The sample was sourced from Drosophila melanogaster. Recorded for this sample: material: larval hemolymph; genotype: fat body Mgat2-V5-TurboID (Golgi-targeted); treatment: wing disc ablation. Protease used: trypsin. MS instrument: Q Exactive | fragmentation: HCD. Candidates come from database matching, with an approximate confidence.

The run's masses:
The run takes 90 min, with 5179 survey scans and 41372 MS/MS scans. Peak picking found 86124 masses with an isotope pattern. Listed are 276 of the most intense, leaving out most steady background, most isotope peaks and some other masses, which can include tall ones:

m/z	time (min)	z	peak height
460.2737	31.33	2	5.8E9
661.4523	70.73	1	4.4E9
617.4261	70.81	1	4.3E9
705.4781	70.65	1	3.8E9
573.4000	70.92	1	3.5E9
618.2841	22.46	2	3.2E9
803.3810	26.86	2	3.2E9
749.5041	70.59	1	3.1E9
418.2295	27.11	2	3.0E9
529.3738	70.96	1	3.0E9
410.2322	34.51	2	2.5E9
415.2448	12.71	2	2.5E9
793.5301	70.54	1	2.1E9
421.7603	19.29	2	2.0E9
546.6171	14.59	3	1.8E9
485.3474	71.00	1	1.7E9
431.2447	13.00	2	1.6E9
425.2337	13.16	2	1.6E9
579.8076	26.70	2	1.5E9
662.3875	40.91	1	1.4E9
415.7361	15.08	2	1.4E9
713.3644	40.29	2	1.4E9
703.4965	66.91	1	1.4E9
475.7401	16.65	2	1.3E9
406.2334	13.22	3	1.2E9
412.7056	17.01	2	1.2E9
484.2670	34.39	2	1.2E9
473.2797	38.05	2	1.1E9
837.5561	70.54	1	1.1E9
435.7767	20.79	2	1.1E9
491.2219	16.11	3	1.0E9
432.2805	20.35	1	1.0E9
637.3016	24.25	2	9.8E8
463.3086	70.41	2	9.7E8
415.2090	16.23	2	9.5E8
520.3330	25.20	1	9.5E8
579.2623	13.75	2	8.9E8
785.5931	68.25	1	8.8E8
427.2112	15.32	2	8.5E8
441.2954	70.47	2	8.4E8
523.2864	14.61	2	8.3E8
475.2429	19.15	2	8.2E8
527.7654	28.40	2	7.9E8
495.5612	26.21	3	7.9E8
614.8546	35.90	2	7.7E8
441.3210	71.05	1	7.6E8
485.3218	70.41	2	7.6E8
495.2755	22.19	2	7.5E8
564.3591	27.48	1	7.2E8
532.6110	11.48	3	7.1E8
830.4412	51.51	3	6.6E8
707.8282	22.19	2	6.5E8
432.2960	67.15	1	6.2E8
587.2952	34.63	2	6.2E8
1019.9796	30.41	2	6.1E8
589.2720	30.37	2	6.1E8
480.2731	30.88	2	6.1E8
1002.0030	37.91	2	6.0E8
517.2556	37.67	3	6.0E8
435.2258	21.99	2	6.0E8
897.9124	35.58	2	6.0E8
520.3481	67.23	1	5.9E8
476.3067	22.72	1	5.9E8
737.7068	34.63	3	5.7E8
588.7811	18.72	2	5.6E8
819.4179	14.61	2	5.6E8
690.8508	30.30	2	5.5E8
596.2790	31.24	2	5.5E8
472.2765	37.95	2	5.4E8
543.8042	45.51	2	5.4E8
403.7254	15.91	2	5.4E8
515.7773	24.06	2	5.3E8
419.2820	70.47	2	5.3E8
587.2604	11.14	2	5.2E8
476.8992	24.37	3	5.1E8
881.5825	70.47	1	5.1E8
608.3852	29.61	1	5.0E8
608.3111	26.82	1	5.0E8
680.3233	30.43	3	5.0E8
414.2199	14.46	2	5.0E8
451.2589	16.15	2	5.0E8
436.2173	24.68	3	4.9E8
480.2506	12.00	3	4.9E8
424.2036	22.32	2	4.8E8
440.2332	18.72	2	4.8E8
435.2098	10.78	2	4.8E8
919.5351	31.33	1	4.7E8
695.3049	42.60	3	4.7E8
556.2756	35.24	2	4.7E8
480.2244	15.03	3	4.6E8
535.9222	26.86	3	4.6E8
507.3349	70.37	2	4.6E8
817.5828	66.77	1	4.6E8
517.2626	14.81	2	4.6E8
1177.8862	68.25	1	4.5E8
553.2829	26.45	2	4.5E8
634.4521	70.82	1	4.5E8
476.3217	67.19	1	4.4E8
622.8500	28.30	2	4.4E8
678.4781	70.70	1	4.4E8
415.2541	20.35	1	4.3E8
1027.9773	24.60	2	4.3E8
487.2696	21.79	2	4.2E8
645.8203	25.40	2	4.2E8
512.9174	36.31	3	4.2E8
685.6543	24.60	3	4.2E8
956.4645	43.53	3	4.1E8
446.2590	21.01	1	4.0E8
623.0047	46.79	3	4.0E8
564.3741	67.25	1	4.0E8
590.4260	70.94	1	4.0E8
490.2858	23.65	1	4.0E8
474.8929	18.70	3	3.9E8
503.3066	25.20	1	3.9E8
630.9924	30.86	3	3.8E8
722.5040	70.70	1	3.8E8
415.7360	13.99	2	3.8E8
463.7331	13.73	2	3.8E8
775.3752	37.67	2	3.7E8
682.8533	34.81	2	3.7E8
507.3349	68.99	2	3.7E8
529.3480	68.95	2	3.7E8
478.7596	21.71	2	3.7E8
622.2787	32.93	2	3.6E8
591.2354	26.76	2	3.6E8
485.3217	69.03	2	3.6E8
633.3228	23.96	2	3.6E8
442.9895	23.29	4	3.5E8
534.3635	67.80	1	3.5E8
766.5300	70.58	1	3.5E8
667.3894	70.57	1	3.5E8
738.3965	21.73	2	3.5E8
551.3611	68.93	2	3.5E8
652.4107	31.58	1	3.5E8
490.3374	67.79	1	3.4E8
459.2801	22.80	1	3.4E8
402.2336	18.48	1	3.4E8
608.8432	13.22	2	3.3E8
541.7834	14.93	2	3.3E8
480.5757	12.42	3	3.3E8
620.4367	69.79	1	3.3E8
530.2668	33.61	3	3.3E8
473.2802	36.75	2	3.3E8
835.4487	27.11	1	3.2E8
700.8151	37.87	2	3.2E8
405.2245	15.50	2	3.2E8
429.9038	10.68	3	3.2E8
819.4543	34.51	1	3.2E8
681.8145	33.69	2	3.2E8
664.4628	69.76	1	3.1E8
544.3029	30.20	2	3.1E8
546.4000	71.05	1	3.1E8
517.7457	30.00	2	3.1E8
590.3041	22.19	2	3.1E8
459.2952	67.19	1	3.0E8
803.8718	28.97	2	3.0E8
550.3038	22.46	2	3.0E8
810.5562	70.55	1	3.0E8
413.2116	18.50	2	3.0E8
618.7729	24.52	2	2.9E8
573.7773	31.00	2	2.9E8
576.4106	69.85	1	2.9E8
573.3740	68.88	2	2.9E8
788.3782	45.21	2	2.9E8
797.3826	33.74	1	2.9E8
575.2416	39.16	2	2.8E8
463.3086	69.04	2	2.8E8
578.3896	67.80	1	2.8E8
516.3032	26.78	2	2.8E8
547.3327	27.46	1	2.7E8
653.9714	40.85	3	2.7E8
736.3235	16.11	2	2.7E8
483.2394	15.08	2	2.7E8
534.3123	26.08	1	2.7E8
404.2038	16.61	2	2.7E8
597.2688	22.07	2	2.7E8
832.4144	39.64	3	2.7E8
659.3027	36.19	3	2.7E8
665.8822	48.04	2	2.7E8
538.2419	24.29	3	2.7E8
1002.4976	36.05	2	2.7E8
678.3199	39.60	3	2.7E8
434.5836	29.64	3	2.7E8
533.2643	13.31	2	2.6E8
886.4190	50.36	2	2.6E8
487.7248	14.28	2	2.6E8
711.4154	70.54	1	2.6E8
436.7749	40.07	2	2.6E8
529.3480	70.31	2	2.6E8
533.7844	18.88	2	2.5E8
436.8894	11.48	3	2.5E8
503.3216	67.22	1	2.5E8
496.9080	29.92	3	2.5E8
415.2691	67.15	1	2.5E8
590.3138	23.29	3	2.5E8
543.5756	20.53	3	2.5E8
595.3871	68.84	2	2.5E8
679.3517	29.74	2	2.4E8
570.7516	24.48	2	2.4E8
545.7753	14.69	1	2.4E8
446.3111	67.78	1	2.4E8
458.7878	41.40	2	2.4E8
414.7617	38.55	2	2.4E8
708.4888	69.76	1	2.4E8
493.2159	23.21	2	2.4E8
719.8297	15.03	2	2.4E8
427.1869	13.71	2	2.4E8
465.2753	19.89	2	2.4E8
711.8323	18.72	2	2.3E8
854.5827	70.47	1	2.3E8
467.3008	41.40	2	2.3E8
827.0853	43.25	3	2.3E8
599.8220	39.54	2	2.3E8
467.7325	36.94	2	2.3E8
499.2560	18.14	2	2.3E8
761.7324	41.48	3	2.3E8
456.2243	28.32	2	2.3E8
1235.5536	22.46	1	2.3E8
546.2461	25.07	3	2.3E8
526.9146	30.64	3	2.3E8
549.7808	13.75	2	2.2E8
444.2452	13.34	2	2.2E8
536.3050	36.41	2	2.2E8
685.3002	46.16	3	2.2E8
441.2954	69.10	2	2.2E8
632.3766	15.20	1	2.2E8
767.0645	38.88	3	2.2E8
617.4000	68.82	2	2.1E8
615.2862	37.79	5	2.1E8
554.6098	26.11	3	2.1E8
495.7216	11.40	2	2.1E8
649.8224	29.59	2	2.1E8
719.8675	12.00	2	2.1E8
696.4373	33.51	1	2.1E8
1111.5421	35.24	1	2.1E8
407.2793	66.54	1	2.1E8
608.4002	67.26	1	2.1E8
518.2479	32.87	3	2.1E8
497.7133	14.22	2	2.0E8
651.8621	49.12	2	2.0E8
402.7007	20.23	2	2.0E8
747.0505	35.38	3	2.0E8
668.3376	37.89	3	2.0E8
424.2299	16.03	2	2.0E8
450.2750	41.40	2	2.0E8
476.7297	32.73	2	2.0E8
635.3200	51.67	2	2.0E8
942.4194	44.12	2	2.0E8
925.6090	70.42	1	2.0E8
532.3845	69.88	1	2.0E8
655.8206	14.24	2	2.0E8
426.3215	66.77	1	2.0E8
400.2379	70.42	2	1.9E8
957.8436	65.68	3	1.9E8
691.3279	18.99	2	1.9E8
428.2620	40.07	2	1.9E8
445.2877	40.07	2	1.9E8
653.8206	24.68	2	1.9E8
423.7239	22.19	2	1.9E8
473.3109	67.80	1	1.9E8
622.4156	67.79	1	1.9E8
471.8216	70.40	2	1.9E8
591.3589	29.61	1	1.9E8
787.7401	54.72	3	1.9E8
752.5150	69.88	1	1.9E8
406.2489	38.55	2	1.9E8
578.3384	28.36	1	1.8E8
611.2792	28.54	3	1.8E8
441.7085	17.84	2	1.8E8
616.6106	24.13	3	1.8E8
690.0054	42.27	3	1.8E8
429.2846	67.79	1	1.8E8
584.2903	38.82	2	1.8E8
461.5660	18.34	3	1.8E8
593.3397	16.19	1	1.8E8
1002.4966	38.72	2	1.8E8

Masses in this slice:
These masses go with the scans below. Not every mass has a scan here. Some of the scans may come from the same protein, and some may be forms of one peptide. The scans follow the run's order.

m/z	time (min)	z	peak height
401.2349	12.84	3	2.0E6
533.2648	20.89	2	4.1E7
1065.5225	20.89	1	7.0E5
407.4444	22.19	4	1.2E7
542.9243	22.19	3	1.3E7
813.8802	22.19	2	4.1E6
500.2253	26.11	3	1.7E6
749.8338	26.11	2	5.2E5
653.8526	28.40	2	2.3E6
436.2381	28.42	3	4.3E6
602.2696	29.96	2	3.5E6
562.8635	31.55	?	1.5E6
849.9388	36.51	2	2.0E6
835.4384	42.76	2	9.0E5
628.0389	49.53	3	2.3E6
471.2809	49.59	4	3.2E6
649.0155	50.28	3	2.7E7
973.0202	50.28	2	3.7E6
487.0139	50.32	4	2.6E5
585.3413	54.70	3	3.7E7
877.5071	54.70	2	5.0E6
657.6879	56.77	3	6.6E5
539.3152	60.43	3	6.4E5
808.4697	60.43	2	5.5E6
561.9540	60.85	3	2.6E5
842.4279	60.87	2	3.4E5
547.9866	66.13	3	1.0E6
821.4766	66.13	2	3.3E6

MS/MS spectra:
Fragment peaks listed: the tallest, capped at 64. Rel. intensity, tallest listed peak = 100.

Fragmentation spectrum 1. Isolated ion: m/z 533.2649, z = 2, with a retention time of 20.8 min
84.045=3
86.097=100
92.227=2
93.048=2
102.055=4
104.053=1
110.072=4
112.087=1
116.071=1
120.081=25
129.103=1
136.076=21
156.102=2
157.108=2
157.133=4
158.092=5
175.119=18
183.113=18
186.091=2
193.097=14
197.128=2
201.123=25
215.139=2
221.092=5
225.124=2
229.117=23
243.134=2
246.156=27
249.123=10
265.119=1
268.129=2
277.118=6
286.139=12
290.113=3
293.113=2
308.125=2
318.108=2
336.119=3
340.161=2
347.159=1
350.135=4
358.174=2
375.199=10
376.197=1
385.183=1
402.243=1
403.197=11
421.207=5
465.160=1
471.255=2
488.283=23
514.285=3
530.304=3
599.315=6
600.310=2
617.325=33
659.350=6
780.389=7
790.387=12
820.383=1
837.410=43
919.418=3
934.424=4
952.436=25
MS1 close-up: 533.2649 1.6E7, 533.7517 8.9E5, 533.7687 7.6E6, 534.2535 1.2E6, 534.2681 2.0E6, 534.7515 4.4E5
Proposed peptide: LDGYELEAR (near certain)
From: Apolipophorins (apolpp, Q9V496)
Fragment assignments: 175.119 y1, 246.156 y2, 375.199 y3, 488.283 y4, 617.325 y5, 780.389 y6, 837.410 y7, 952.436 y8, 229.117 b2, 286.139 b3, 157.108 y1-H2O, 158.092 y1-NH3, 358.174 y3-NH3, 471.255 y4-NH3, 599.315 y5-H2O, 934.424 y8-H2O, 268.129 b3-H2O, 201.123 a2, 193.097 internal GY-CO, 215.139 internal EL-CO, 221.092 internal GY, 225.124 internal EL-H2O, 243.134 internal EL, 265.119 internal YE-CO, 293.113 internal YE, 336.119 internal DGY, 350.135 internal GYE, 465.160 internal DGYE, 84.045 Imm-E-H2O, 86.097 Imm-L/I, 102.055 Imm-E, 112.087 Imm-R-NH3, 136.076 Imm-Y
Likely interfering peptide: FEMEQNLR/2 at m/z 533.75, with 277.118 b2, 402.243 y3, 530.304 y4, 659.350 y5, 790.387 y6

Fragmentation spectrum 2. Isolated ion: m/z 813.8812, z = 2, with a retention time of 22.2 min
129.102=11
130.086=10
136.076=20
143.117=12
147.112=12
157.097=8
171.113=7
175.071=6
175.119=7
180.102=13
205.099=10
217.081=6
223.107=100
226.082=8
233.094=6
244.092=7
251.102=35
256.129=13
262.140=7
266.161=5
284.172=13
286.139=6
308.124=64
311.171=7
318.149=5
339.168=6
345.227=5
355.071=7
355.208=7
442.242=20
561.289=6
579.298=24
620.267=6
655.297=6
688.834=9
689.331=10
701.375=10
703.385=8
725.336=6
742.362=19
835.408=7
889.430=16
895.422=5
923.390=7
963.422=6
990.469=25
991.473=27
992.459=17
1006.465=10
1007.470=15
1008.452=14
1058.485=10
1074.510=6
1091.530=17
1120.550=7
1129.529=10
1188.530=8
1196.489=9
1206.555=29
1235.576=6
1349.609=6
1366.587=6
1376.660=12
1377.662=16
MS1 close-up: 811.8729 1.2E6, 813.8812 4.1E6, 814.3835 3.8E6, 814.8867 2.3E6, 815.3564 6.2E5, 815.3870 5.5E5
Proposed peptide: SYGLDTTFYHSAHK (near certain)
From: Apolipophorins (apolpp, Q9V496)
Fragment assignments: 147.112 y1, 284.172 y2, 355.208 y3, 442.242 y4, 579.298 y5, 742.362 y6, 889.430 y7, 990.469 y8, 1091.530 y9, 1206.555 y10, 1376.660 y12, 688.834 y12²⁺, 251.102 b2, 308.124 b3, 129.102 y1-H2O, 130.086 y1-NH3, 266.161 y2-H2O, 561.289 y5-H2O, 725.336 y6-NH3, 1074.510 y9-NH3, 1188.530 y10-H2O, 233.094 b2-H2O, 223.107 a2, 143.117 internal GL-CO, 171.113 internal GL, 217.081 internal DT, 286.139 internal GLD, 136.076 Imm-Y, 689.331 y12²⁺ M+1, 991.473 y8 M+1, 1377.662 y12 M+1

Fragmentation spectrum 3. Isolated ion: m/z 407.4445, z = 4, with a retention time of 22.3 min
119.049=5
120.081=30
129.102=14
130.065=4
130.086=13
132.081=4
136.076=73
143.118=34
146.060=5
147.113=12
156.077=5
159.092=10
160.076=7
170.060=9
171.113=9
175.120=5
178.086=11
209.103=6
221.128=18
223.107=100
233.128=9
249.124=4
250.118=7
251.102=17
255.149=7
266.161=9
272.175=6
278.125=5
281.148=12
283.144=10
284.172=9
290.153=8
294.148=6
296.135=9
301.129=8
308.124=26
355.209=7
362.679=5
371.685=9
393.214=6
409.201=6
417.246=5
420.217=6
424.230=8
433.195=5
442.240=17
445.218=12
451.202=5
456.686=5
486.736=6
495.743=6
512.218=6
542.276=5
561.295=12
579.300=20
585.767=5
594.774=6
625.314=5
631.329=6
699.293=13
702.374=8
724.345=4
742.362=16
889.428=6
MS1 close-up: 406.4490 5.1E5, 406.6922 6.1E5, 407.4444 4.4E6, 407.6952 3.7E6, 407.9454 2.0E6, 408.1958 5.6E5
The same neutral mass as scan 2, at another charge and at about the same time. Recurring here: that scan's b3, y1, y2, y3, y4, y5, y6 and y7.
Proposed peptide: SYGLDTTFYHSAHK (near certain)
From: Apolipophorins (apolpp, Q9V496)
Fragment assignments: 147.113 y1, 284.172 y2, 355.209 y3, 442.240 y4, 579.300 y5, 290.153 y5²⁺, 742.362 y6, 371.685 y6²⁺, 889.428 y7, 445.218 y7²⁺, 495.743 y8²⁺, 251.102 b2, 308.124 b3, 129.102 y1-H2O, 130.086 y1-NH3, 266.161 y2-H2O, 424.230 y4-H2O, 561.295 y5-H2O, 281.148 y5-H2O²⁺, 724.345 y6-H2O, 362.679 y6-H2O²⁺, 486.736 y8-H2O²⁺, 594.774 y10-H2O²⁺, 223.107 a2, 143.118 internal GL-CO, 171.113 internal GL, 209.103 internal AH, 221.128 internal TF-CO, 249.124 internal TF, 278.125 internal HSA-H2O, 296.135 internal HSA, 301.129 internal YH, 433.195 internal HSAH, 120.081 Imm-F, 136.076 Imm-Y

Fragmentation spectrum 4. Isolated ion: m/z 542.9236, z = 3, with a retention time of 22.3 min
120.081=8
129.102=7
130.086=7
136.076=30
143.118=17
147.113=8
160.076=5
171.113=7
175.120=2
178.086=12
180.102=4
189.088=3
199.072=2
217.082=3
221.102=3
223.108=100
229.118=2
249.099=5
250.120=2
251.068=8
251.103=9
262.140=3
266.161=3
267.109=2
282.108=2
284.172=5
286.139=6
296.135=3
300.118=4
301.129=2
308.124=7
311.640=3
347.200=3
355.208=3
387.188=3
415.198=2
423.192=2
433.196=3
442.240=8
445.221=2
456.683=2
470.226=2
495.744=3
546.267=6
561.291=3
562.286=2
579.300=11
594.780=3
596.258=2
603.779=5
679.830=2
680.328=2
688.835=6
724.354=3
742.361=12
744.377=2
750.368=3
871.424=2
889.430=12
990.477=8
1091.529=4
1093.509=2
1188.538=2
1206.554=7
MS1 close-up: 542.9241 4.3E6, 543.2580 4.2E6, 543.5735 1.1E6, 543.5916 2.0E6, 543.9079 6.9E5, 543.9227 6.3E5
Same neutral mass as scan 3, in a different charge state and at about the same time. Shared peaks include that scan's y2, y3, y4, y5, y6, y7, y7²⁺ and y8²⁺.
Proposed peptide: SYGLDTTFYHSAHK (near certain)
From: Apolipophorins (apolpp, Q9V496)
Fragment assignments: 147.113 y1, 284.172 y2, 355.208 y3, 442.240 y4, 579.300 y5, 742.361 y6, 889.430 y7, 445.221 y7²⁺, 990.477 y8, 495.744 y8²⁺, 1091.529 y9, 546.267 y9²⁺, 1206.554 y10, 603.779 y10²⁺, 688.835 y12²⁺, 251.103 b2, 308.124 b3, 129.102 y1-H2O, 130.086 y1-NH3, 266.161 y2-H2O, 561.291 y5-H2O, 724.354 y6-H2O, 871.424 y7-H2O, 1188.538 y10-H2O, 594.780 y10-H2O²⁺, 679.830 y12-H2O²⁺, 223.108 a2, 143.118 internal GL-CO, 171.113 internal GL, 189.088 internal DT-CO, 199.072 internal DT-H2O, 217.082 internal DT, 229.118 internal LD, 286.139 internal GLD, 296.135 internal HSA, 301.129 internal YH, 387.188 internal GLDT, 433.196 internal HSAH, 120.081 Imm-F, 136.076 Imm-Y, 680.328 y12-H2O²⁺ M+1

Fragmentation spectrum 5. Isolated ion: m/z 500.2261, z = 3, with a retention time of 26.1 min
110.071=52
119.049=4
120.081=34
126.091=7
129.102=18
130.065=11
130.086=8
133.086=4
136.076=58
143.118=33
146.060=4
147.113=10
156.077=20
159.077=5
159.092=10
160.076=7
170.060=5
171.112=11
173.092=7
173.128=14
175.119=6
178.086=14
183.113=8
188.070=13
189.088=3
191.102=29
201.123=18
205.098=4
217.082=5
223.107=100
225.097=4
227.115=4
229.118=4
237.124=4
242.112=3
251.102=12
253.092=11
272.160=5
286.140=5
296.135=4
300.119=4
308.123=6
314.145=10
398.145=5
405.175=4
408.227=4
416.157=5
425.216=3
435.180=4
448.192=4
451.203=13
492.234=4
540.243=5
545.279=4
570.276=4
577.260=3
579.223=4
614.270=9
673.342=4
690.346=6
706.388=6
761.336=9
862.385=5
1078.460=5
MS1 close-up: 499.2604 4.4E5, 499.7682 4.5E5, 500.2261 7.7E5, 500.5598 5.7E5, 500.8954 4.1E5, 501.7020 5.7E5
Against scan 2, the neutral mass is about 128.09 Da lighter. Recurring here: scan 2's b2 and b3. Moved by the same mass: that scan's y2 to 156.077 (y1 here), y3 to 227.115 (y2 here), y4 to 314.145 (y3 here), y5 to 451.203 (y4 here), y6 to 614.270 (y5 here).
Proposed peptide: SYGLDTTFYHSAH (near certain)
From: Apolipophorins (apolpp, Q9V496)
Fragment assignments: 156.077 y1, 227.115 y2, 314.145 y3, 451.203 y4, 614.270 y5, 761.336 y6, 862.385 y7, 1078.460 y9, 251.102 b2, 308.123 b3, 296.135 y3-H2O, 223.107 a2, 143.118 internal GL-CO, 159.077 internal SA, 171.112 internal GL, 189.088 internal DT-CO, 201.123 internal LD-CO, 217.082 internal DT, 225.097 internal HS, 229.118 internal LD, 286.140 internal GLD, 110.071 Imm-H, 120.081 Imm-F, 136.076 Imm-Y

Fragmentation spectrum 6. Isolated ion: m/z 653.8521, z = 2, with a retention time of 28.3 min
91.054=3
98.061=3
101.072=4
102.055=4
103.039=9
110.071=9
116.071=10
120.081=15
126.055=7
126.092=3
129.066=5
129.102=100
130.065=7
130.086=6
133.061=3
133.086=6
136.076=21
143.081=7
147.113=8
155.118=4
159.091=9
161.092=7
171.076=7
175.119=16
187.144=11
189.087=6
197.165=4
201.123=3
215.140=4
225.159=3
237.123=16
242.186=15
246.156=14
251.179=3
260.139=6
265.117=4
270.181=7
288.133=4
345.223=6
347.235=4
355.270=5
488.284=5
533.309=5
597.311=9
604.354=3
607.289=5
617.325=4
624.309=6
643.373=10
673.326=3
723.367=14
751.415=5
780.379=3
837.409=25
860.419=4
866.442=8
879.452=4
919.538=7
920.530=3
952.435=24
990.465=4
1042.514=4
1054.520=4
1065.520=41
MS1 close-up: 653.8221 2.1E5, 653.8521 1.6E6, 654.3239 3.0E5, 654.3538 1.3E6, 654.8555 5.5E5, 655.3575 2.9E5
Relative to scan 1, the neutral mass is about 241.17 Da heavier. Recurring here: scan 1's y1, y2, y4, y5, y7 and y8.
Proposed peptide: LKLDGYELEAR (near certain)
From: Apolipophorins (apolpp, Q9V496)
Fragment assignments: 175.119 y1, 246.156 y2, 488.284 y4, 617.325 y5, 837.409 y7, 952.435 y8, 1065.520 y9, 597.311 y10²⁺, 242.186 b2, 355.270 b3, 225.159 b2-NH3, 102.055 Imm-E, 136.076 Imm-Y

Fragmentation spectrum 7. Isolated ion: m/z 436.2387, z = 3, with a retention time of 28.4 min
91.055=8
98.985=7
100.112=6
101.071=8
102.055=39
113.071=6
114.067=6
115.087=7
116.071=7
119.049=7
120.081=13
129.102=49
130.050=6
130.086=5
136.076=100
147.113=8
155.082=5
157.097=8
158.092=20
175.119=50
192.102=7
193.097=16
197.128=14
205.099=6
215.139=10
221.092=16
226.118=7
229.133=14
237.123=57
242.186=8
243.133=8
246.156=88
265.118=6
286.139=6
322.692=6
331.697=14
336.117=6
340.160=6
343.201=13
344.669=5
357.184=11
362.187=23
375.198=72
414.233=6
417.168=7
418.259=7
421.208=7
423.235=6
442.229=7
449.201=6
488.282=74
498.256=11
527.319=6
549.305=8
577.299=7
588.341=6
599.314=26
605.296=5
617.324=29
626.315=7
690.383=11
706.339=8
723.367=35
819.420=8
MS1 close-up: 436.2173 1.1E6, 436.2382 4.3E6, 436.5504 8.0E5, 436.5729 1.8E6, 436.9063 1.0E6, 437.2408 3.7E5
Same neutral mass as scan 6, in a different charge state and at about the same time. Shared peaks include scan 6's b2, y1, y2, y4 and y5.
Proposed peptide: LKLDGYELEAR (near certain)
From: Apolipophorins (apolpp, Q9V496)
Fragment assignments: 175.119 y1, 246.156 y2, 375.198 y3, 488.282 y4, 617.324 y5, 242.186 b2, 527.319 b5, 690.383 b6, 819.420 b7, 158.092 y1-NH3, 357.184 y3-H2O, 599.314 y5-H2O, 193.097 internal GY-CO, 215.139 internal EL-CO, 221.092 internal GY, 243.133 internal EL, 286.139 internal LDG, 336.117 internal DGY, 414.233 internal KLDG, 449.201 internal LDGY, 102.055 Imm-E, 136.076 Imm-Y

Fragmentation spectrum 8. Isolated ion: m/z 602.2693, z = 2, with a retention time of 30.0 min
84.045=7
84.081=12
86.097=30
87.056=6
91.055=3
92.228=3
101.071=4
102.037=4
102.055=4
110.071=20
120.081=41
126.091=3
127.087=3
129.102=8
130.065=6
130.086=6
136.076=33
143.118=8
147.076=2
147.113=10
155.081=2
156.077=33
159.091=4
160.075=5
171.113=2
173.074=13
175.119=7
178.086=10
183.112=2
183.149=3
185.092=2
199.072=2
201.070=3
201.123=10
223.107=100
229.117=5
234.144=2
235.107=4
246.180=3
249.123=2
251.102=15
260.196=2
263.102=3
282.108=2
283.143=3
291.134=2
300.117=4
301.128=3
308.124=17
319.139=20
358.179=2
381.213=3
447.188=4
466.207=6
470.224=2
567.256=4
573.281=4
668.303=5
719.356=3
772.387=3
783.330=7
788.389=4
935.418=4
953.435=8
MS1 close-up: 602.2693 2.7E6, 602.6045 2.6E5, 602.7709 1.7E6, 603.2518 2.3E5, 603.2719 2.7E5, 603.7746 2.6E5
Against scan 5, the neutral mass is about 295.13 Da lighter. Shared peaks include scan 5's b2, b3 and y1. Shifted by that mass: scan 5's y5 to 319.139 (y2 here), y6 to 466.207 (y3 here), y7 to 567.256 (y4 here), y9 to 783.330 (y6 here).
Proposed peptide: SYGLDTTFYH (near certain)
From: Apolipophorins (apolpp, Q9V496)
Fragment assignments: 156.077 y1, 319.139 y2, 466.207 y3, 567.256 y4, 668.303 y5, 783.330 y6, 953.435 y8, 251.102 b2, 308.124 b3, 301.128 y2-H2O, 935.418 y8-H2O, 223.107 a2, 143.118 internal GL-CO, 171.113 internal GL, 201.123 internal LD-CO, 229.117 internal LD, 249.123 internal TF, 86.097 Imm-L/I, 110.071 Imm-H, 120.081 Imm-F, 136.076 Imm-Y

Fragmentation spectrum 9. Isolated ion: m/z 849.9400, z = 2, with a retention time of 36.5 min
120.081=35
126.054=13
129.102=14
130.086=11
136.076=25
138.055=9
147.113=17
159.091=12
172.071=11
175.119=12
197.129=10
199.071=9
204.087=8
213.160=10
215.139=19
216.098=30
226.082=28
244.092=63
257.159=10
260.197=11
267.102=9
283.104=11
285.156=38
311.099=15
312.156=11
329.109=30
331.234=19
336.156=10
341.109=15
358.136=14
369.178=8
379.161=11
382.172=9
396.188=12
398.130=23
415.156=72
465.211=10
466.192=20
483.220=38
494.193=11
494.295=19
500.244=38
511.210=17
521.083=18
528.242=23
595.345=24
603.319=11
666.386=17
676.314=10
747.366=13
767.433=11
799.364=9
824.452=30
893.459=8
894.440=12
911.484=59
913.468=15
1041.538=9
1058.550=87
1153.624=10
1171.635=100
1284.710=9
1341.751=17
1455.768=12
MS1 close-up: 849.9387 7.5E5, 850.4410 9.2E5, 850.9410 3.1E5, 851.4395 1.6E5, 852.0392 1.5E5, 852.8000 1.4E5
Proposed peptide: NENGIIFSGTATYALK (near certain)
From: Apolipophorins (apolpp, Q9V496)
Fragment assignments: 147.113 y1, 260.197 y2, 331.234 y3, 494.295 y4, 595.345 y5, 666.386 y6, 767.433 y7, 824.452 y8, 911.484 y9, 1058.550 y10, 1171.635 y11, 1284.710 y12, 1341.751 y13, 244.092 b2, 358.136 b3, 415.156 b4, 528.242 b5, 129.102 y1-H2O, 130.086 y1-NH3, 1153.624 y11-H2O, 226.082 b2-H2O, 341.109 b3-NH3, 398.130 b4-NH3, 511.210 b5-NH3, 216.098 a2, 500.244 a5, 172.071 internal NG, 285.156 internal NGI, 336.156 internal ATY, 120.081 Imm-F, 136.076 Imm-Y

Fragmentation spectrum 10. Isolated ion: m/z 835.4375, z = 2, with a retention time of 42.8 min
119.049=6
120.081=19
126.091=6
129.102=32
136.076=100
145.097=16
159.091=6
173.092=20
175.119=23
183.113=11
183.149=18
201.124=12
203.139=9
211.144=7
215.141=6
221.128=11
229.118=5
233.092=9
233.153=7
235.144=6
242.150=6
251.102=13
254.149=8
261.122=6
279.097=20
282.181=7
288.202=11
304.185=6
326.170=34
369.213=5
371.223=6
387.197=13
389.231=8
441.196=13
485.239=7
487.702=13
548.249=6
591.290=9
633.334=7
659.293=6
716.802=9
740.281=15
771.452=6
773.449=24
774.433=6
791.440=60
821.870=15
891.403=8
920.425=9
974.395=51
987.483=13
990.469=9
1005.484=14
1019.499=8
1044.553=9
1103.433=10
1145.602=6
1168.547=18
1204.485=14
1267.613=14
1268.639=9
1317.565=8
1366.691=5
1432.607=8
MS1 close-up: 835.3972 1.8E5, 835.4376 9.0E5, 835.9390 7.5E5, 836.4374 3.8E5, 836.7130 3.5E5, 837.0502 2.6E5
Proposed peptide: TFKPLDDSTYVVTAL (likely)
From: Apolipophorins (apolpp, Q9V496), if the peptide is right
Fragment assignments: 203.139 y2, 304.185 y3, 1005.484 b9, 1168.547 b10, 1267.613 b11, 1366.691 b12, 987.483 b9-H2O, 221.128 a2, 326.170 internal PLD, 441.196 internal PLDD, 120.081 Imm-F, 136.076 Imm-Y

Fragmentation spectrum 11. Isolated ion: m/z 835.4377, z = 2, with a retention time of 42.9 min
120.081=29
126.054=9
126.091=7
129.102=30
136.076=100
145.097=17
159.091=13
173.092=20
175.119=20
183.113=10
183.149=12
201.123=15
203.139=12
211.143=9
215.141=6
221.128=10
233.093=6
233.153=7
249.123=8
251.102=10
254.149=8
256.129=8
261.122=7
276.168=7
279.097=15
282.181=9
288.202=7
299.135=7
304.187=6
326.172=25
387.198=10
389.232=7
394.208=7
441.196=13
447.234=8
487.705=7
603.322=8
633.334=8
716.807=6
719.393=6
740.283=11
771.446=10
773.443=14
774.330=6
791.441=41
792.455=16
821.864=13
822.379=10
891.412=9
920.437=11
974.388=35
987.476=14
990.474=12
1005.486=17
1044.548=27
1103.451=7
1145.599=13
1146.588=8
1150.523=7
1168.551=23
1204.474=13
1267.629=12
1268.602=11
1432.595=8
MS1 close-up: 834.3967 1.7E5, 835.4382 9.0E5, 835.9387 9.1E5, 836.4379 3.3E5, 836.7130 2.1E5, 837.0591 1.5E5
Proposed peptide: TFKPLDDSTYVVTAL (very likely)
From: Apolipophorins (apolpp, Q9V496)
Fragment assignments: 203.139 y2, 304.187 y3, 249.123 b2, 1005.486 b9, 1168.551 b10, 1267.629 b11, 987.476 b9-H2O, 221.128 a2, 326.172 internal PLD, 441.196 internal PLDD, 120.081 Imm-F, 136.076 Imm-Y

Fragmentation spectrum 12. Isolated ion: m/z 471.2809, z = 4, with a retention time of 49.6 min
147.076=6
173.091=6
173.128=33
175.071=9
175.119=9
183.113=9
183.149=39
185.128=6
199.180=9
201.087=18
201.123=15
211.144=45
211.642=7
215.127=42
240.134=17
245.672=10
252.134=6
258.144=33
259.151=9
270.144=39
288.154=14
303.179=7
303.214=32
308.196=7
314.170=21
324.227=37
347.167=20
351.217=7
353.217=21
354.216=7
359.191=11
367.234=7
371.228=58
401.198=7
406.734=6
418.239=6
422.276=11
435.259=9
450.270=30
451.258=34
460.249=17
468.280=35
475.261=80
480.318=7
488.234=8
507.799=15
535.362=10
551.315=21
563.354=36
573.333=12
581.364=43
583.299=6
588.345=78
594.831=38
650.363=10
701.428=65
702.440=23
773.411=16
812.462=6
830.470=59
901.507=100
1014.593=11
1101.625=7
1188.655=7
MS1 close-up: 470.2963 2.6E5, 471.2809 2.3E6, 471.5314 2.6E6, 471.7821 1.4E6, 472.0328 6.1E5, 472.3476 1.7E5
Proposed peptide: EKPIIISSIAELLGDRK (near certain)
From: Apolipophorins (apolpp, Q9V496)
Fragment assignments: 303.214 y2, 418.239 y3, 475.261 y4, 588.345 y5, 701.428 y6, 351.217 y6²⁺, 830.470 y7, 901.507 y8, 451.258 y8²⁺, 1014.593 y9, 507.799 y9²⁺, 1101.625 y10, 551.315 y10²⁺, 1188.655 y11, 594.831 y11²⁺, 258.144 b2, 468.280 b4, 581.364 b5, 812.462 y7-H2O, 406.734 y7-H2O²⁺, 240.134 b2-H2O, 450.270 b4-H2O, 563.354 b5-H2O, 147.076 internal SS-CO, 173.091 internal AE-CO, 173.128 internal IS-CO, 175.071 internal SS, 183.113 internal IS-H2O, 183.149 internal PI-CO, 185.128 internal IA, 201.087 internal AE, 201.123 internal IS, 211.144 internal PI, 270.144 internal ISS-H2O, 288.154 internal ISS, 314.170 internal IAE, 324.227 internal PII, 359.191 internal SSIA

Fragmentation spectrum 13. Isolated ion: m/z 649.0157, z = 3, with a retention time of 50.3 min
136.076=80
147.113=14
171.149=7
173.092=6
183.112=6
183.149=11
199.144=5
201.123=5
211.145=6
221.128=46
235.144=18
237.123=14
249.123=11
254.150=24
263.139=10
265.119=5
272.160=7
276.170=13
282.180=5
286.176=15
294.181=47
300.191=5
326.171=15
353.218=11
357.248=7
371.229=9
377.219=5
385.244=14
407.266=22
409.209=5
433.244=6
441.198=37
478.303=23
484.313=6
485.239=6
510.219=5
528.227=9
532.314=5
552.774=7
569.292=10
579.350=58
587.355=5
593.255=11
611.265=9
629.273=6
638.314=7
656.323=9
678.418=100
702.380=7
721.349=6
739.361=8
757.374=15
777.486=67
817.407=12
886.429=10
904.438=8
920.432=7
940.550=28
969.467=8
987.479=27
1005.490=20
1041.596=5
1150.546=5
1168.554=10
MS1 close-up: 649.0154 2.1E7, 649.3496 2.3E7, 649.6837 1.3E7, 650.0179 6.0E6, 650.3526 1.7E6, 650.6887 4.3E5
Against scan 11, this peptide measures about 275.16 Da heavier. Recurring here: that scan's b2, b9 and b10. Shifted by that mass: that scan's y2 to 478.303 (y4 here), y3 to 579.350 (y5 here).
Proposed peptide: TFKPLDDSTYVVTALFK (near certain)
From: Apolipophorins (apolpp, Q9V496)
Fragment assignments: 147.113 y1, 294.181 y2, 407.266 y3, 478.303 y4, 579.350 y5, 678.418 y6, 777.486 y7, 940.550 y8, 1041.596 y9, 249.123 b2, 377.219 b3, 587.355 b5, 702.380 b6, 817.407 b7, 409.209 b7²⁺, 904.438 b8, 1005.490 b9, 1168.554 b10, 276.170 y2-H2O, 886.429 b8-H2O, 987.479 b9-H2O, 1150.546 b10-H2O, 221.128 a2, 171.149 internal VV-CO, 173.092 internal TA, 183.112 internal VT-H2O, 183.149 internal PL-CO, 199.144 internal VV, 201.123 internal VT, 211.145 internal PL, 235.144 internal YV-CO, 237.123 internal TY-CO, 254.150 internal VTA-H2O, 263.139 internal YV, 265.119 internal TY, 272.160 internal VTA, 282.180 internal VVT-H2O, 286.176 internal TAL, 300.191 internal VVT, 326.171 internal PLD, 371.229 internal VVTA, 385.244 internal VTAL, 433.244 internal TALF, 441.198 internal PLDD, 528.227 internal PLDDS, 629.273 internal PLDDST, 136.076 Imm-Y

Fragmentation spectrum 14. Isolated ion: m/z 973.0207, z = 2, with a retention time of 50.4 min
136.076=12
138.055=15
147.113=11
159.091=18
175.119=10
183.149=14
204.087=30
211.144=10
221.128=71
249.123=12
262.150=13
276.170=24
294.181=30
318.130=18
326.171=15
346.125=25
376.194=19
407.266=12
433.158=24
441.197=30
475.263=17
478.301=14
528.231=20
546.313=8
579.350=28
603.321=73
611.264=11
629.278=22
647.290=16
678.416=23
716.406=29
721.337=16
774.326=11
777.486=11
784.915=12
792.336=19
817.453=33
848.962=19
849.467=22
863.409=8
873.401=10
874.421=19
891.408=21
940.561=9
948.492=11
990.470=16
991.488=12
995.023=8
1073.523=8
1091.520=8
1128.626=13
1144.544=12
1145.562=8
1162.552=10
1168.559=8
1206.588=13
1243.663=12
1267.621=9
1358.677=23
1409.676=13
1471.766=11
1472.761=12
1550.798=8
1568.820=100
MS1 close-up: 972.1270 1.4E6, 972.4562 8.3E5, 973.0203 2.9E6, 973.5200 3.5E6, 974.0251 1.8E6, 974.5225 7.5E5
Same neutral mass as scan 13, at another charge and at about the same time. The peaks in common include scan 13's b10, y1, y2, y3, y4, y5, y6 and y7.
Proposed peptide: TFKPLDDSTYVVTALFK (near certain)
From: Apolipophorins (apolpp, Q9V496)
Fragment assignments: 147.113 y1, 294.181 y2, 407.266 y3, 478.301 y4, 579.350 y5, 678.416 y6, 777.486 y7, 1128.626 y10, 1243.663 y11, 1358.677 y12, 1471.766 y13, 1568.820 y14, 784.915 y14²⁺, 848.962 y15²⁺, 249.123 b2, 1168.559 b10, 1267.621 b11, 276.170 y2-H2O, 1550.798 y14-H2O, 221.128 a2, 326.171 internal PLD, 441.197 internal PLDD, 528.231 internal PLDDS, 629.278 internal PLDDST, 136.076 Imm-Y, 849.467 y15²⁺ M+1, 1472.761 y13 M+1

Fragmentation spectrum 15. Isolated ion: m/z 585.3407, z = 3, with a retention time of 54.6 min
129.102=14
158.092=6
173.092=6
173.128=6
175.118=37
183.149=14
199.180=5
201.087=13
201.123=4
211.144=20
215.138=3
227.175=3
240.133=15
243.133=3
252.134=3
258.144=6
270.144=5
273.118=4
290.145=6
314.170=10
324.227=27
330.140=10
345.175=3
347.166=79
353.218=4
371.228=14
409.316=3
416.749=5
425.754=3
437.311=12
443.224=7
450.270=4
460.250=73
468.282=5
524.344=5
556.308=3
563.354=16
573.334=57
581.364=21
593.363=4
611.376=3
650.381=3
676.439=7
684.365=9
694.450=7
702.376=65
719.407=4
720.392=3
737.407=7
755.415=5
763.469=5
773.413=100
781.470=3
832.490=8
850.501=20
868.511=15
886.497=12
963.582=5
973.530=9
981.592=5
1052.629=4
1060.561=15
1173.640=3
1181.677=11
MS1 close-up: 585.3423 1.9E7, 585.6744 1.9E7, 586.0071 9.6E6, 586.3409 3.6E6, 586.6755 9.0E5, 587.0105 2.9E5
Against scan 12, this peptide measures about 128.09 Da lighter. Shared peaks include that scan's b2, b4 and b5. Moved by the same mass: scan 12's y2 to 175.118 (y1 here), y3 to 290.145 (y2 here), y4 to 347.166 (y3 here), y5 to 460.250 (y4 here), y6 to 573.334 (y5 here).
Proposed peptide: EKPIIISSIAELLGDR (very likely)
From: Apolipophorins (apolpp, Q9V496)
Fragment assignments: 175.118 y1, 290.145 y2, 347.166 y3, 460.250 y4, 573.334 y5, 702.376 y6, 773.413 y7, 886.497 y8, 973.530 y9, 1060.561 y10, 1173.640 y11, 258.144 b2, 468.282 b4, 581.364 b5, 694.450 b6, 868.511 b8, 981.592 b9, 1052.629 b10, 1181.677 b11, 158.092 y1-NH3, 273.118 y2-NH3, 330.140 y3-NH3, 443.224 y4-NH3, 556.308 y5-NH3, 684.365 y6-H2O, 240.133 b2-H2O, 450.270 b4-H2O, 563.354 b5-H2O, 676.439 b6-H2O, 763.469 b7-H2O, 850.501 b8-H2O, 425.754 b8-H2O²⁺, 963.582 b9-H2O, 173.092 internal AE-CO, 173.128 internal IS-CO, 183.149 internal PI-CO, 199.180 internal II-CO, 201.087 internal AE, 201.123 internal IS, 211.144 internal PI, 215.138 internal EL-CO, 227.175 internal II, 243.133 internal EL, 314.170 internal IAE, 324.227 internal PII, 437.311 internal PIII, 524.344 internal PIIIS, 611.376 internal PIIISS

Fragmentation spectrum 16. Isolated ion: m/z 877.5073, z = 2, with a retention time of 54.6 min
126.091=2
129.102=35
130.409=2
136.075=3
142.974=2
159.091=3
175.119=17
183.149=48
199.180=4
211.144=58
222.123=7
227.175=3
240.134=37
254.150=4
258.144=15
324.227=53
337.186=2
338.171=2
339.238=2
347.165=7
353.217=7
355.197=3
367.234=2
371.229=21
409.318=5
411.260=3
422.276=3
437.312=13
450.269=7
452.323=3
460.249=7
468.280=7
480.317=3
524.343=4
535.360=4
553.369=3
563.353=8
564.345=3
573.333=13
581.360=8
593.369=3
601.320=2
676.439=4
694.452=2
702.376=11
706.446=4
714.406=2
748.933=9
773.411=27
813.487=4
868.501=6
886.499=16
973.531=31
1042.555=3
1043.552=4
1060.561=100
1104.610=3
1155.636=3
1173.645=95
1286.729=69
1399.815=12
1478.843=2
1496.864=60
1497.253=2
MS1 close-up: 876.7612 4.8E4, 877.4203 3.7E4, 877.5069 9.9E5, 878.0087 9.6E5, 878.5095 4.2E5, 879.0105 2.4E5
The same neutral mass as scan 15, in a different charge state and at about the same time. Shared peaks include scan 15's y4, y5, y6, y7, y8, y9, y10 and y11.
Proposed peptide: EKPIIISSIAELLGDR (near certain)
From: Apolipophorins (apolpp, Q9V496)
Fragment assignments: 175.119 y1, 347.165 y3, 460.249 y4, 573.333 y5, 702.376 y6, 773.411 y7, 886.499 y8, 973.531 y9, 1060.561 y10, 1173.645 y11, 1286.729 y12, 1399.815 y13, 1496.864 y14, 748.933 y14²⁺, 258.144 b2, 355.197 b3, 468.280 b4, 581.360 b5, 694.452 b6, 868.501 b8, 1042.555 y10-H2O, 1155.636 y11-H2O, 1478.843 y14-H2O, 240.134 b2-H2O, 337.186 b3-H2O, 338.171 b3-NH3, 450.269 b4-H2O, 563.353 b5-H2O, 564.345 b5-NH3, 676.439 b6-H2O, 553.369 a5, 183.149 internal PI-CO, 199.180 internal II-CO, 211.144 internal PI, 227.175 internal II, 324.227 internal PII, 339.238 internal KPI, 437.312 internal PIII, 452.323 internal KPII, 524.343 internal PIIIS, 1043.552 y10-H2O M+1

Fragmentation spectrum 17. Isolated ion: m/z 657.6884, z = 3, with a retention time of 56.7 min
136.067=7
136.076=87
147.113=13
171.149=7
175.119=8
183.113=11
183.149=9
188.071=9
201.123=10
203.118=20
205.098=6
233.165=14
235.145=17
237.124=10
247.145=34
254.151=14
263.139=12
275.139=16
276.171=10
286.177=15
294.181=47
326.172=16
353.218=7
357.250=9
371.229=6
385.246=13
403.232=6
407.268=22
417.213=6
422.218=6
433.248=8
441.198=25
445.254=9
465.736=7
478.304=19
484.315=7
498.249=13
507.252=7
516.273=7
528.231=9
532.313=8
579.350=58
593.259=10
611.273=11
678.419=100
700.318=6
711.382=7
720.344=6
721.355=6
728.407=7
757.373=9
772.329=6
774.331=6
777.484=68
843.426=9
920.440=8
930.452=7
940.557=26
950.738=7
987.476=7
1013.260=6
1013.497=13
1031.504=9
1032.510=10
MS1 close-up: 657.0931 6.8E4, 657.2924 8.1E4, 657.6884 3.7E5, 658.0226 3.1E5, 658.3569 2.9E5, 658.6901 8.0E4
Relative to scan 14, the neutral mass is about 26.02 Da heavier. Shared peaks include scan 14's y1, y2, y3, y4, y5, y6 and y7. Moved by the same mass: scan 14's b2 to 275.139.
Proposed peptide: [Delta:H(2)C(2)]-TFKPLDDSTYVVTALFK (likely)
From: Apolipophorins (apolpp, Q9V496), if the peptide is right
Fragment assignments: 147.113 y1, 294.181 y2, 407.268 y3, 478.304 y4, 579.350 y5, 678.419 y6, 777.484 y7, 940.557 y8, 275.139 b2, 403.232 b3, 728.407 b6, 843.426 b7, 422.218 b7²⁺, 930.452 b8, 465.736 b8²⁺, 1031.504 b9, 276.171 y2-H2O, 711.382 b6-NH3, 1013.497 b9-H2O, 507.252 b9-H2O²⁺, 247.145 a2, 183.113 internal VT-H2O, 201.123 internal VT, 235.145 internal YV-CO, 263.139 internal YV, 286.177 internal TAL, 326.172 internal PLD, 371.229 internal VVTA, 385.246 internal VTAL, 433.248 internal TALF, 441.198 internal PLDD, 528.231 internal PLDDS, 136.076 Imm-Y, 1032.510 b9 M+1

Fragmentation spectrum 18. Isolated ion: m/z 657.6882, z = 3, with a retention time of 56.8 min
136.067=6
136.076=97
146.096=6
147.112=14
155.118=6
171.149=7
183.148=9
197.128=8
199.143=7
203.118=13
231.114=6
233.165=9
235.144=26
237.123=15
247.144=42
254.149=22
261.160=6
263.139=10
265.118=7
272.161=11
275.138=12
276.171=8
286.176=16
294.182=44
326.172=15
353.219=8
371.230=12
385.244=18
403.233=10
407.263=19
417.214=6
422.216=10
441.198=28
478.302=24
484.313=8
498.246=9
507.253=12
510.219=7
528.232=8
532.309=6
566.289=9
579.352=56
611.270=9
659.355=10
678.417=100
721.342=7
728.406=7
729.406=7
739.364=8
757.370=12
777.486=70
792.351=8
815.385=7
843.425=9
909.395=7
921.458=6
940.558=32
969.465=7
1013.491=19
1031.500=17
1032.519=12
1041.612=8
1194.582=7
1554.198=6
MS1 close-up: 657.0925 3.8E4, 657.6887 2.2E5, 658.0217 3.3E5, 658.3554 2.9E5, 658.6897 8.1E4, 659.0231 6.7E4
Relative to scan 14, this peptide measures about 26.02 Da heavier. Recurring here: scan 14's y1, y2, y3, y4, y5, y6 and y7. Moved by the same mass: scan 14's b2 to 275.138, b10 to 1194.582.
Proposed peptide: [Delta:H(2)C(2)]-TFKPLDDSTYVVTALFK (likely)
From: Apolipophorins (apolpp, Q9V496), if the peptide is right
Fragment assignments: 147.112 y1, 294.182 y2, 407.263 y3, 478.302 y4, 579.352 y5, 678.417 y6, 777.486 y7, 940.558 y8, 275.138 b2, 403.233 b3, 728.406 b6, 843.425 b7, 422.216 b7²⁺, 1031.500 b9, 1194.582 b10, 276.171 y2-H2O, 1013.491 b9-H2O, 507.253 b9-H2O²⁺, 247.144 a2, 171.149 internal VV-CO, 199.143 internal VV, 233.165 internal LF-CO, 235.144 internal YV-CO, 237.123 internal TY-CO, 254.149 internal VTA-H2O, 261.160 internal LF, 263.139 internal YV, 265.118 internal TY, 272.161 internal VTA, 286.176 internal TAL, 326.172 internal PLD, 371.230 internal VVTA, 385.244 internal VTAL, 441.198 internal PLDD, 528.232 internal PLDDS, 136.076 Imm-Y

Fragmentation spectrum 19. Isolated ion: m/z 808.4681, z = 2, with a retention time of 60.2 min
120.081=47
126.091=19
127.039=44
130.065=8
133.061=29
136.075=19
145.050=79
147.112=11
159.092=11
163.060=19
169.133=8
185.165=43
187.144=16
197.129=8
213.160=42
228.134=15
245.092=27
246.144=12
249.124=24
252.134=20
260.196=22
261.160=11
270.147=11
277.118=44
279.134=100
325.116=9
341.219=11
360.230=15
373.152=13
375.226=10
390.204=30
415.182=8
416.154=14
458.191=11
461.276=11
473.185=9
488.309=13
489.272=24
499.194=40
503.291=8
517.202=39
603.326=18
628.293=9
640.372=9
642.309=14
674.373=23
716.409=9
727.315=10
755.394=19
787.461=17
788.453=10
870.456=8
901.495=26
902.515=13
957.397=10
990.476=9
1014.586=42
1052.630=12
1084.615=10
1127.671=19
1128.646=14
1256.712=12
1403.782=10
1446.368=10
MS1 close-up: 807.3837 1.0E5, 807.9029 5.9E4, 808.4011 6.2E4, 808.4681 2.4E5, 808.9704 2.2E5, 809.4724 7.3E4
Proposed peptide: VLFEILNLADLDIK (near certain)
From: Apolipophorins (apolpp, Q9V496)
Fragment assignments: 147.112 y1, 260.196 y2, 375.226 y3, 488.309 y4, 674.373 y6, 787.461 y7, 901.495 y8, 1014.586 y9, 1127.671 y10, 1256.712 y11, 1403.782 y12, 213.160 b2, 360.230 b3, 489.272 b4, 1128.646 b10, 185.165 a2, 461.276 a4, 341.219 internal ILN, 390.204 internal LFE, 415.182 internal ADLD, 503.291 internal LFEI, 120.081 Imm-F

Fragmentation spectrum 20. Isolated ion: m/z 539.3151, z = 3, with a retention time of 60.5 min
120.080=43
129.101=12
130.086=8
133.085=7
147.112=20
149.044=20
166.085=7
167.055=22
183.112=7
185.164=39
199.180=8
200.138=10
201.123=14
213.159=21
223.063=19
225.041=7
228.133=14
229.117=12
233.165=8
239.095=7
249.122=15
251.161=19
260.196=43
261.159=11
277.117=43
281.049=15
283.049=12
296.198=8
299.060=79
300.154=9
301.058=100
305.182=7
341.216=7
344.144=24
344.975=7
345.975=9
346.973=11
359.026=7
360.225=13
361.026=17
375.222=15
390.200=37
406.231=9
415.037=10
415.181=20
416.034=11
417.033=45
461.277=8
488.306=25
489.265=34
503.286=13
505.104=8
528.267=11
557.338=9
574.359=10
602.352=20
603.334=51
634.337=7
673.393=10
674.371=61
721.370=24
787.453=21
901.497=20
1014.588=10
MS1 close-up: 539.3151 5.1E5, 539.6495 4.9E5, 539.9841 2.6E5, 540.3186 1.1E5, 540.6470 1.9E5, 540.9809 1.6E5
The same neutral mass as scan 19, in a different charge state and at about the same time. Shared peaks include that scan's y1, y2, y3, y4, y6, y7, y8 and y9.
Proposed peptide: VLFEILNLADLDIK (near certain)
From: Apolipophorins (apolpp, Q9V496)
Fragment assignments: 147.112 y1, 260.196 y2, 375.222 y3, 488.306 y4, 603.334 y5, 674.371 y6, 787.453 y7, 901.497 y8, 1014.588 y9, 213.159 b2, 360.225 b3, 489.265 b4, 602.352 b5, 129.101 y1-H2O, 130.086 y1-NH3, 185.164 a2, 461.277 a4, 574.359 a5, 300.154 internal LAD, 341.216 internal ILN, 344.144 internal DLD, 390.200 internal LFE, 415.181 internal ADLD, 503.286 internal LFEI, 120.080 Imm-F

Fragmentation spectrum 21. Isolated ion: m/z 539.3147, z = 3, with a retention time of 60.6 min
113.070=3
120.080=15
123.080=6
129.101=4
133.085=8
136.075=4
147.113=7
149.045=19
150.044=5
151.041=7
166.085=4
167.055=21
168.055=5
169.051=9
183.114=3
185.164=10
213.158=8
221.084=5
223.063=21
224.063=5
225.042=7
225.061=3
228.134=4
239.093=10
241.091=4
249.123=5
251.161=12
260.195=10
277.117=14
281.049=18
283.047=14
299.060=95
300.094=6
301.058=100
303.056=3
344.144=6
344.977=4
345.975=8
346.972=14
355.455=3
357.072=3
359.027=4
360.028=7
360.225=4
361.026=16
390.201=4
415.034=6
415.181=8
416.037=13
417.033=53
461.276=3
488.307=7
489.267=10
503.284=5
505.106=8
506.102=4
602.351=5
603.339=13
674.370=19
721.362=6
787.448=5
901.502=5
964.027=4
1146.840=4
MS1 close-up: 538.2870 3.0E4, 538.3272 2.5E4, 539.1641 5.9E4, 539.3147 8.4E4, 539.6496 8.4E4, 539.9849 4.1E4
The same neutral mass as scan 19, at another charge and at about the same time. Shared peaks include scan 19's b3, b4, y1, y2, y4, y6, y7 and y8.
Proposed peptide: VLFEILNLADLDIK (near certain)
From: Apolipophorins (apolpp, Q9V496)
Fragment assignments: 147.113 y1, 260.195 y2, 488.307 y4, 603.339 y5, 674.370 y6, 787.448 y7, 901.502 y8, 213.158 b2, 360.225 b3, 489.267 b4, 602.351 b5, 129.101 y1-H2O, 185.164 a2, 461.276 a4, 120.080 Imm-F

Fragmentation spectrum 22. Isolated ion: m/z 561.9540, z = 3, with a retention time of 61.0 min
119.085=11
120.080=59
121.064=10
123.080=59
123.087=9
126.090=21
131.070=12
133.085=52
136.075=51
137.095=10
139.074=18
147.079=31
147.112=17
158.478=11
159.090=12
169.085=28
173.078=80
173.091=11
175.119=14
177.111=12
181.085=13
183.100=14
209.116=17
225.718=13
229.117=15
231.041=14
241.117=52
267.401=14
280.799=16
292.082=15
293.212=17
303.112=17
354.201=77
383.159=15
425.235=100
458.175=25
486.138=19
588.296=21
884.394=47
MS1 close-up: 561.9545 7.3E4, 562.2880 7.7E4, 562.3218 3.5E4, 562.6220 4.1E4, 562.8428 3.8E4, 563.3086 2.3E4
Proposed peptide: [Delta:H(2)C(2)]-VDIAYVIDSSFDSVK (very likely)
From: Apolipophorins (apolpp, Q9V496)
Fragment assignments: 147.112 y1, 884.394 y8, 126.090 b1, 241.117 b2, 354.201 b3, 425.235 b4, 588.296 b5, 229.117 internal DI, 120.080 Imm-F, 136.075 Imm-Y

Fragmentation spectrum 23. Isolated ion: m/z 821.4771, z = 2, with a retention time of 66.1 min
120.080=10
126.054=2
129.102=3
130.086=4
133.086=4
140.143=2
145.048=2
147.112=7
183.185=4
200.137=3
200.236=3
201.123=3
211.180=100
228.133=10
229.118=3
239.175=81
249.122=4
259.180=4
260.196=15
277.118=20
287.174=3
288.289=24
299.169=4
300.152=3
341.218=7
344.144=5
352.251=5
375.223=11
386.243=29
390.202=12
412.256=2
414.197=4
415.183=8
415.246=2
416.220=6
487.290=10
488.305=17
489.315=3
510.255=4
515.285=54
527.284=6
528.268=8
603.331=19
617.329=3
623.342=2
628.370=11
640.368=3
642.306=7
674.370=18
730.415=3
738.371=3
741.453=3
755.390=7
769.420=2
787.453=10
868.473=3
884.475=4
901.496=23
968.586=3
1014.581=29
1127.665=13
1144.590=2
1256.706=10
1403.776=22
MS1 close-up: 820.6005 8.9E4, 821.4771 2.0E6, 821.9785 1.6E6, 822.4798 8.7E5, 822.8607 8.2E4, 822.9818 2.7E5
Against scan 20, the neutral mass is about 26.02 Da heavier. The peaks in common include that scan's y2, y3, y4, y5, y6, y7, y8 and y9. Shifted by that mass: that scan's b2 to 239.175, b3 to 386.243, b4 to 515.285, b5 to 628.370.
Proposed peptide: [Delta:H(2)C(2)]-VLFEILNLADLDIK (very likely)
From: Apolipophorins (apolpp, Q9V496)
Fragment assignments: 147.112 y1, 260.196 y2, 375.223 y3, 488.305 y4, 603.331 y5, 674.370 y6, 787.453 y7, 901.496 y8, 1014.581 y9, 1127.665 y10, 1256.706 y11, 1403.776 y12, 239.175 b2, 386.243 b3, 515.285 b4, 628.370 b5, 741.453 b6, 968.586 b8, 129.102 y1-H2O, 130.086 y1-NH3, 884.475 y8-NH3, 211.180 a2, 487.290 a4, 200.137 internal LN-CO, 201.123 internal DL-CO, 228.133 internal LN, 229.118 internal DL, 249.122 internal FE-CO, 277.118 internal FE, 299.169 internal NLA, 300.152 internal LAD, 341.218 internal ILN, 344.144 internal DLD, 390.202 internal LFE, 412.256 internal LNLA, 414.197 internal NLAD, 415.183 internal ADLD, 120.080 Imm-F

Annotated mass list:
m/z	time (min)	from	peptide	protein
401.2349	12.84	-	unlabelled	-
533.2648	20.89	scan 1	LDGYELEAR	apolpp
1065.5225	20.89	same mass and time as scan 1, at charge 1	LDGYELEAR	apolpp
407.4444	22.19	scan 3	SYGLDTTFYHSAHK	apolpp
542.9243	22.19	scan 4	SYGLDTTFYHSAHK	apolpp
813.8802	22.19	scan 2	SYGLDTTFYHSAHK	apolpp
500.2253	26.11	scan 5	SYGLDTTFYHSAH	apolpp
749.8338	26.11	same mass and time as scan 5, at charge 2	SYGLDTTFYHSAH	apolpp
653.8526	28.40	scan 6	LKLDGYELEAR	apolpp
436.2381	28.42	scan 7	LKLDGYELEAR	apolpp
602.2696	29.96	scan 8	SYGLDTTFYH	apolpp
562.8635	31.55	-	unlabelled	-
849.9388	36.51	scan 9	NENGIIFSGTATYALK	apolpp
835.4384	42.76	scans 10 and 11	TFKPLDDSTYVVTAL	apolpp
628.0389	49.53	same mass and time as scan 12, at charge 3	EKPIIISSIAELLGDRK	apolpp
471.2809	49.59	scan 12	EKPIIISSIAELLGDRK	apolpp
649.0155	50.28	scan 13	TFKPLDDSTYVVTALFK	apolpp
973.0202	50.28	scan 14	TFKPLDDSTYVVTALFK	apolpp
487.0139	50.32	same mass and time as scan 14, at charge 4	TFKPLDDSTYVVTALFK	apolpp
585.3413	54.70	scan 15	EKPIIISSIAELLGDR	apolpp
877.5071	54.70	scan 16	EKPIIISSIAELLGDR	apolpp
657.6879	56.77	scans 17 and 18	[Delta:H(2)C(2)]-TFKPLDDSTYVVTALFK (uncertain)	apolpp, if the peptide is right
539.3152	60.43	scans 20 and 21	VLFEILNLADLDIK	apolpp
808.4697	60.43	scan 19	VLFEILNLADLDIK	apolpp
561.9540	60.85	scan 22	[Delta:H(2)C(2)]-VDIAYVIDSSFDSVK	apolpp
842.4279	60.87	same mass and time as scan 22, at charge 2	[Delta:H(2)C(2)]-VDIAYVIDSSFDSVK	apolpp
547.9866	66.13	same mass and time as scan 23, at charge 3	[Delta:H(2)C(2)]-VLFEILNLADLDIK	apolpp
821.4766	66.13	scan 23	[Delta:H(2)C(2)]-VLFEILNLADLDIK	apolpp

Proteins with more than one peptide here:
- Scans 1, 2, 3, 4, 5, 6, 7, 8, 9, 11, 12, 13, 14, 15, 16, 19, 20, 21, 22 and 23: 12 peptides of Apolipophorins (apolpp, Q9V496). These scans cover residues 1814-1828, 1836-1852, 1857-1870, 1882-1898, 1901-1914, 1938-1948 and 1960-1975 of its 3351 residues. Scans 10, 17 and 18 may belong here too.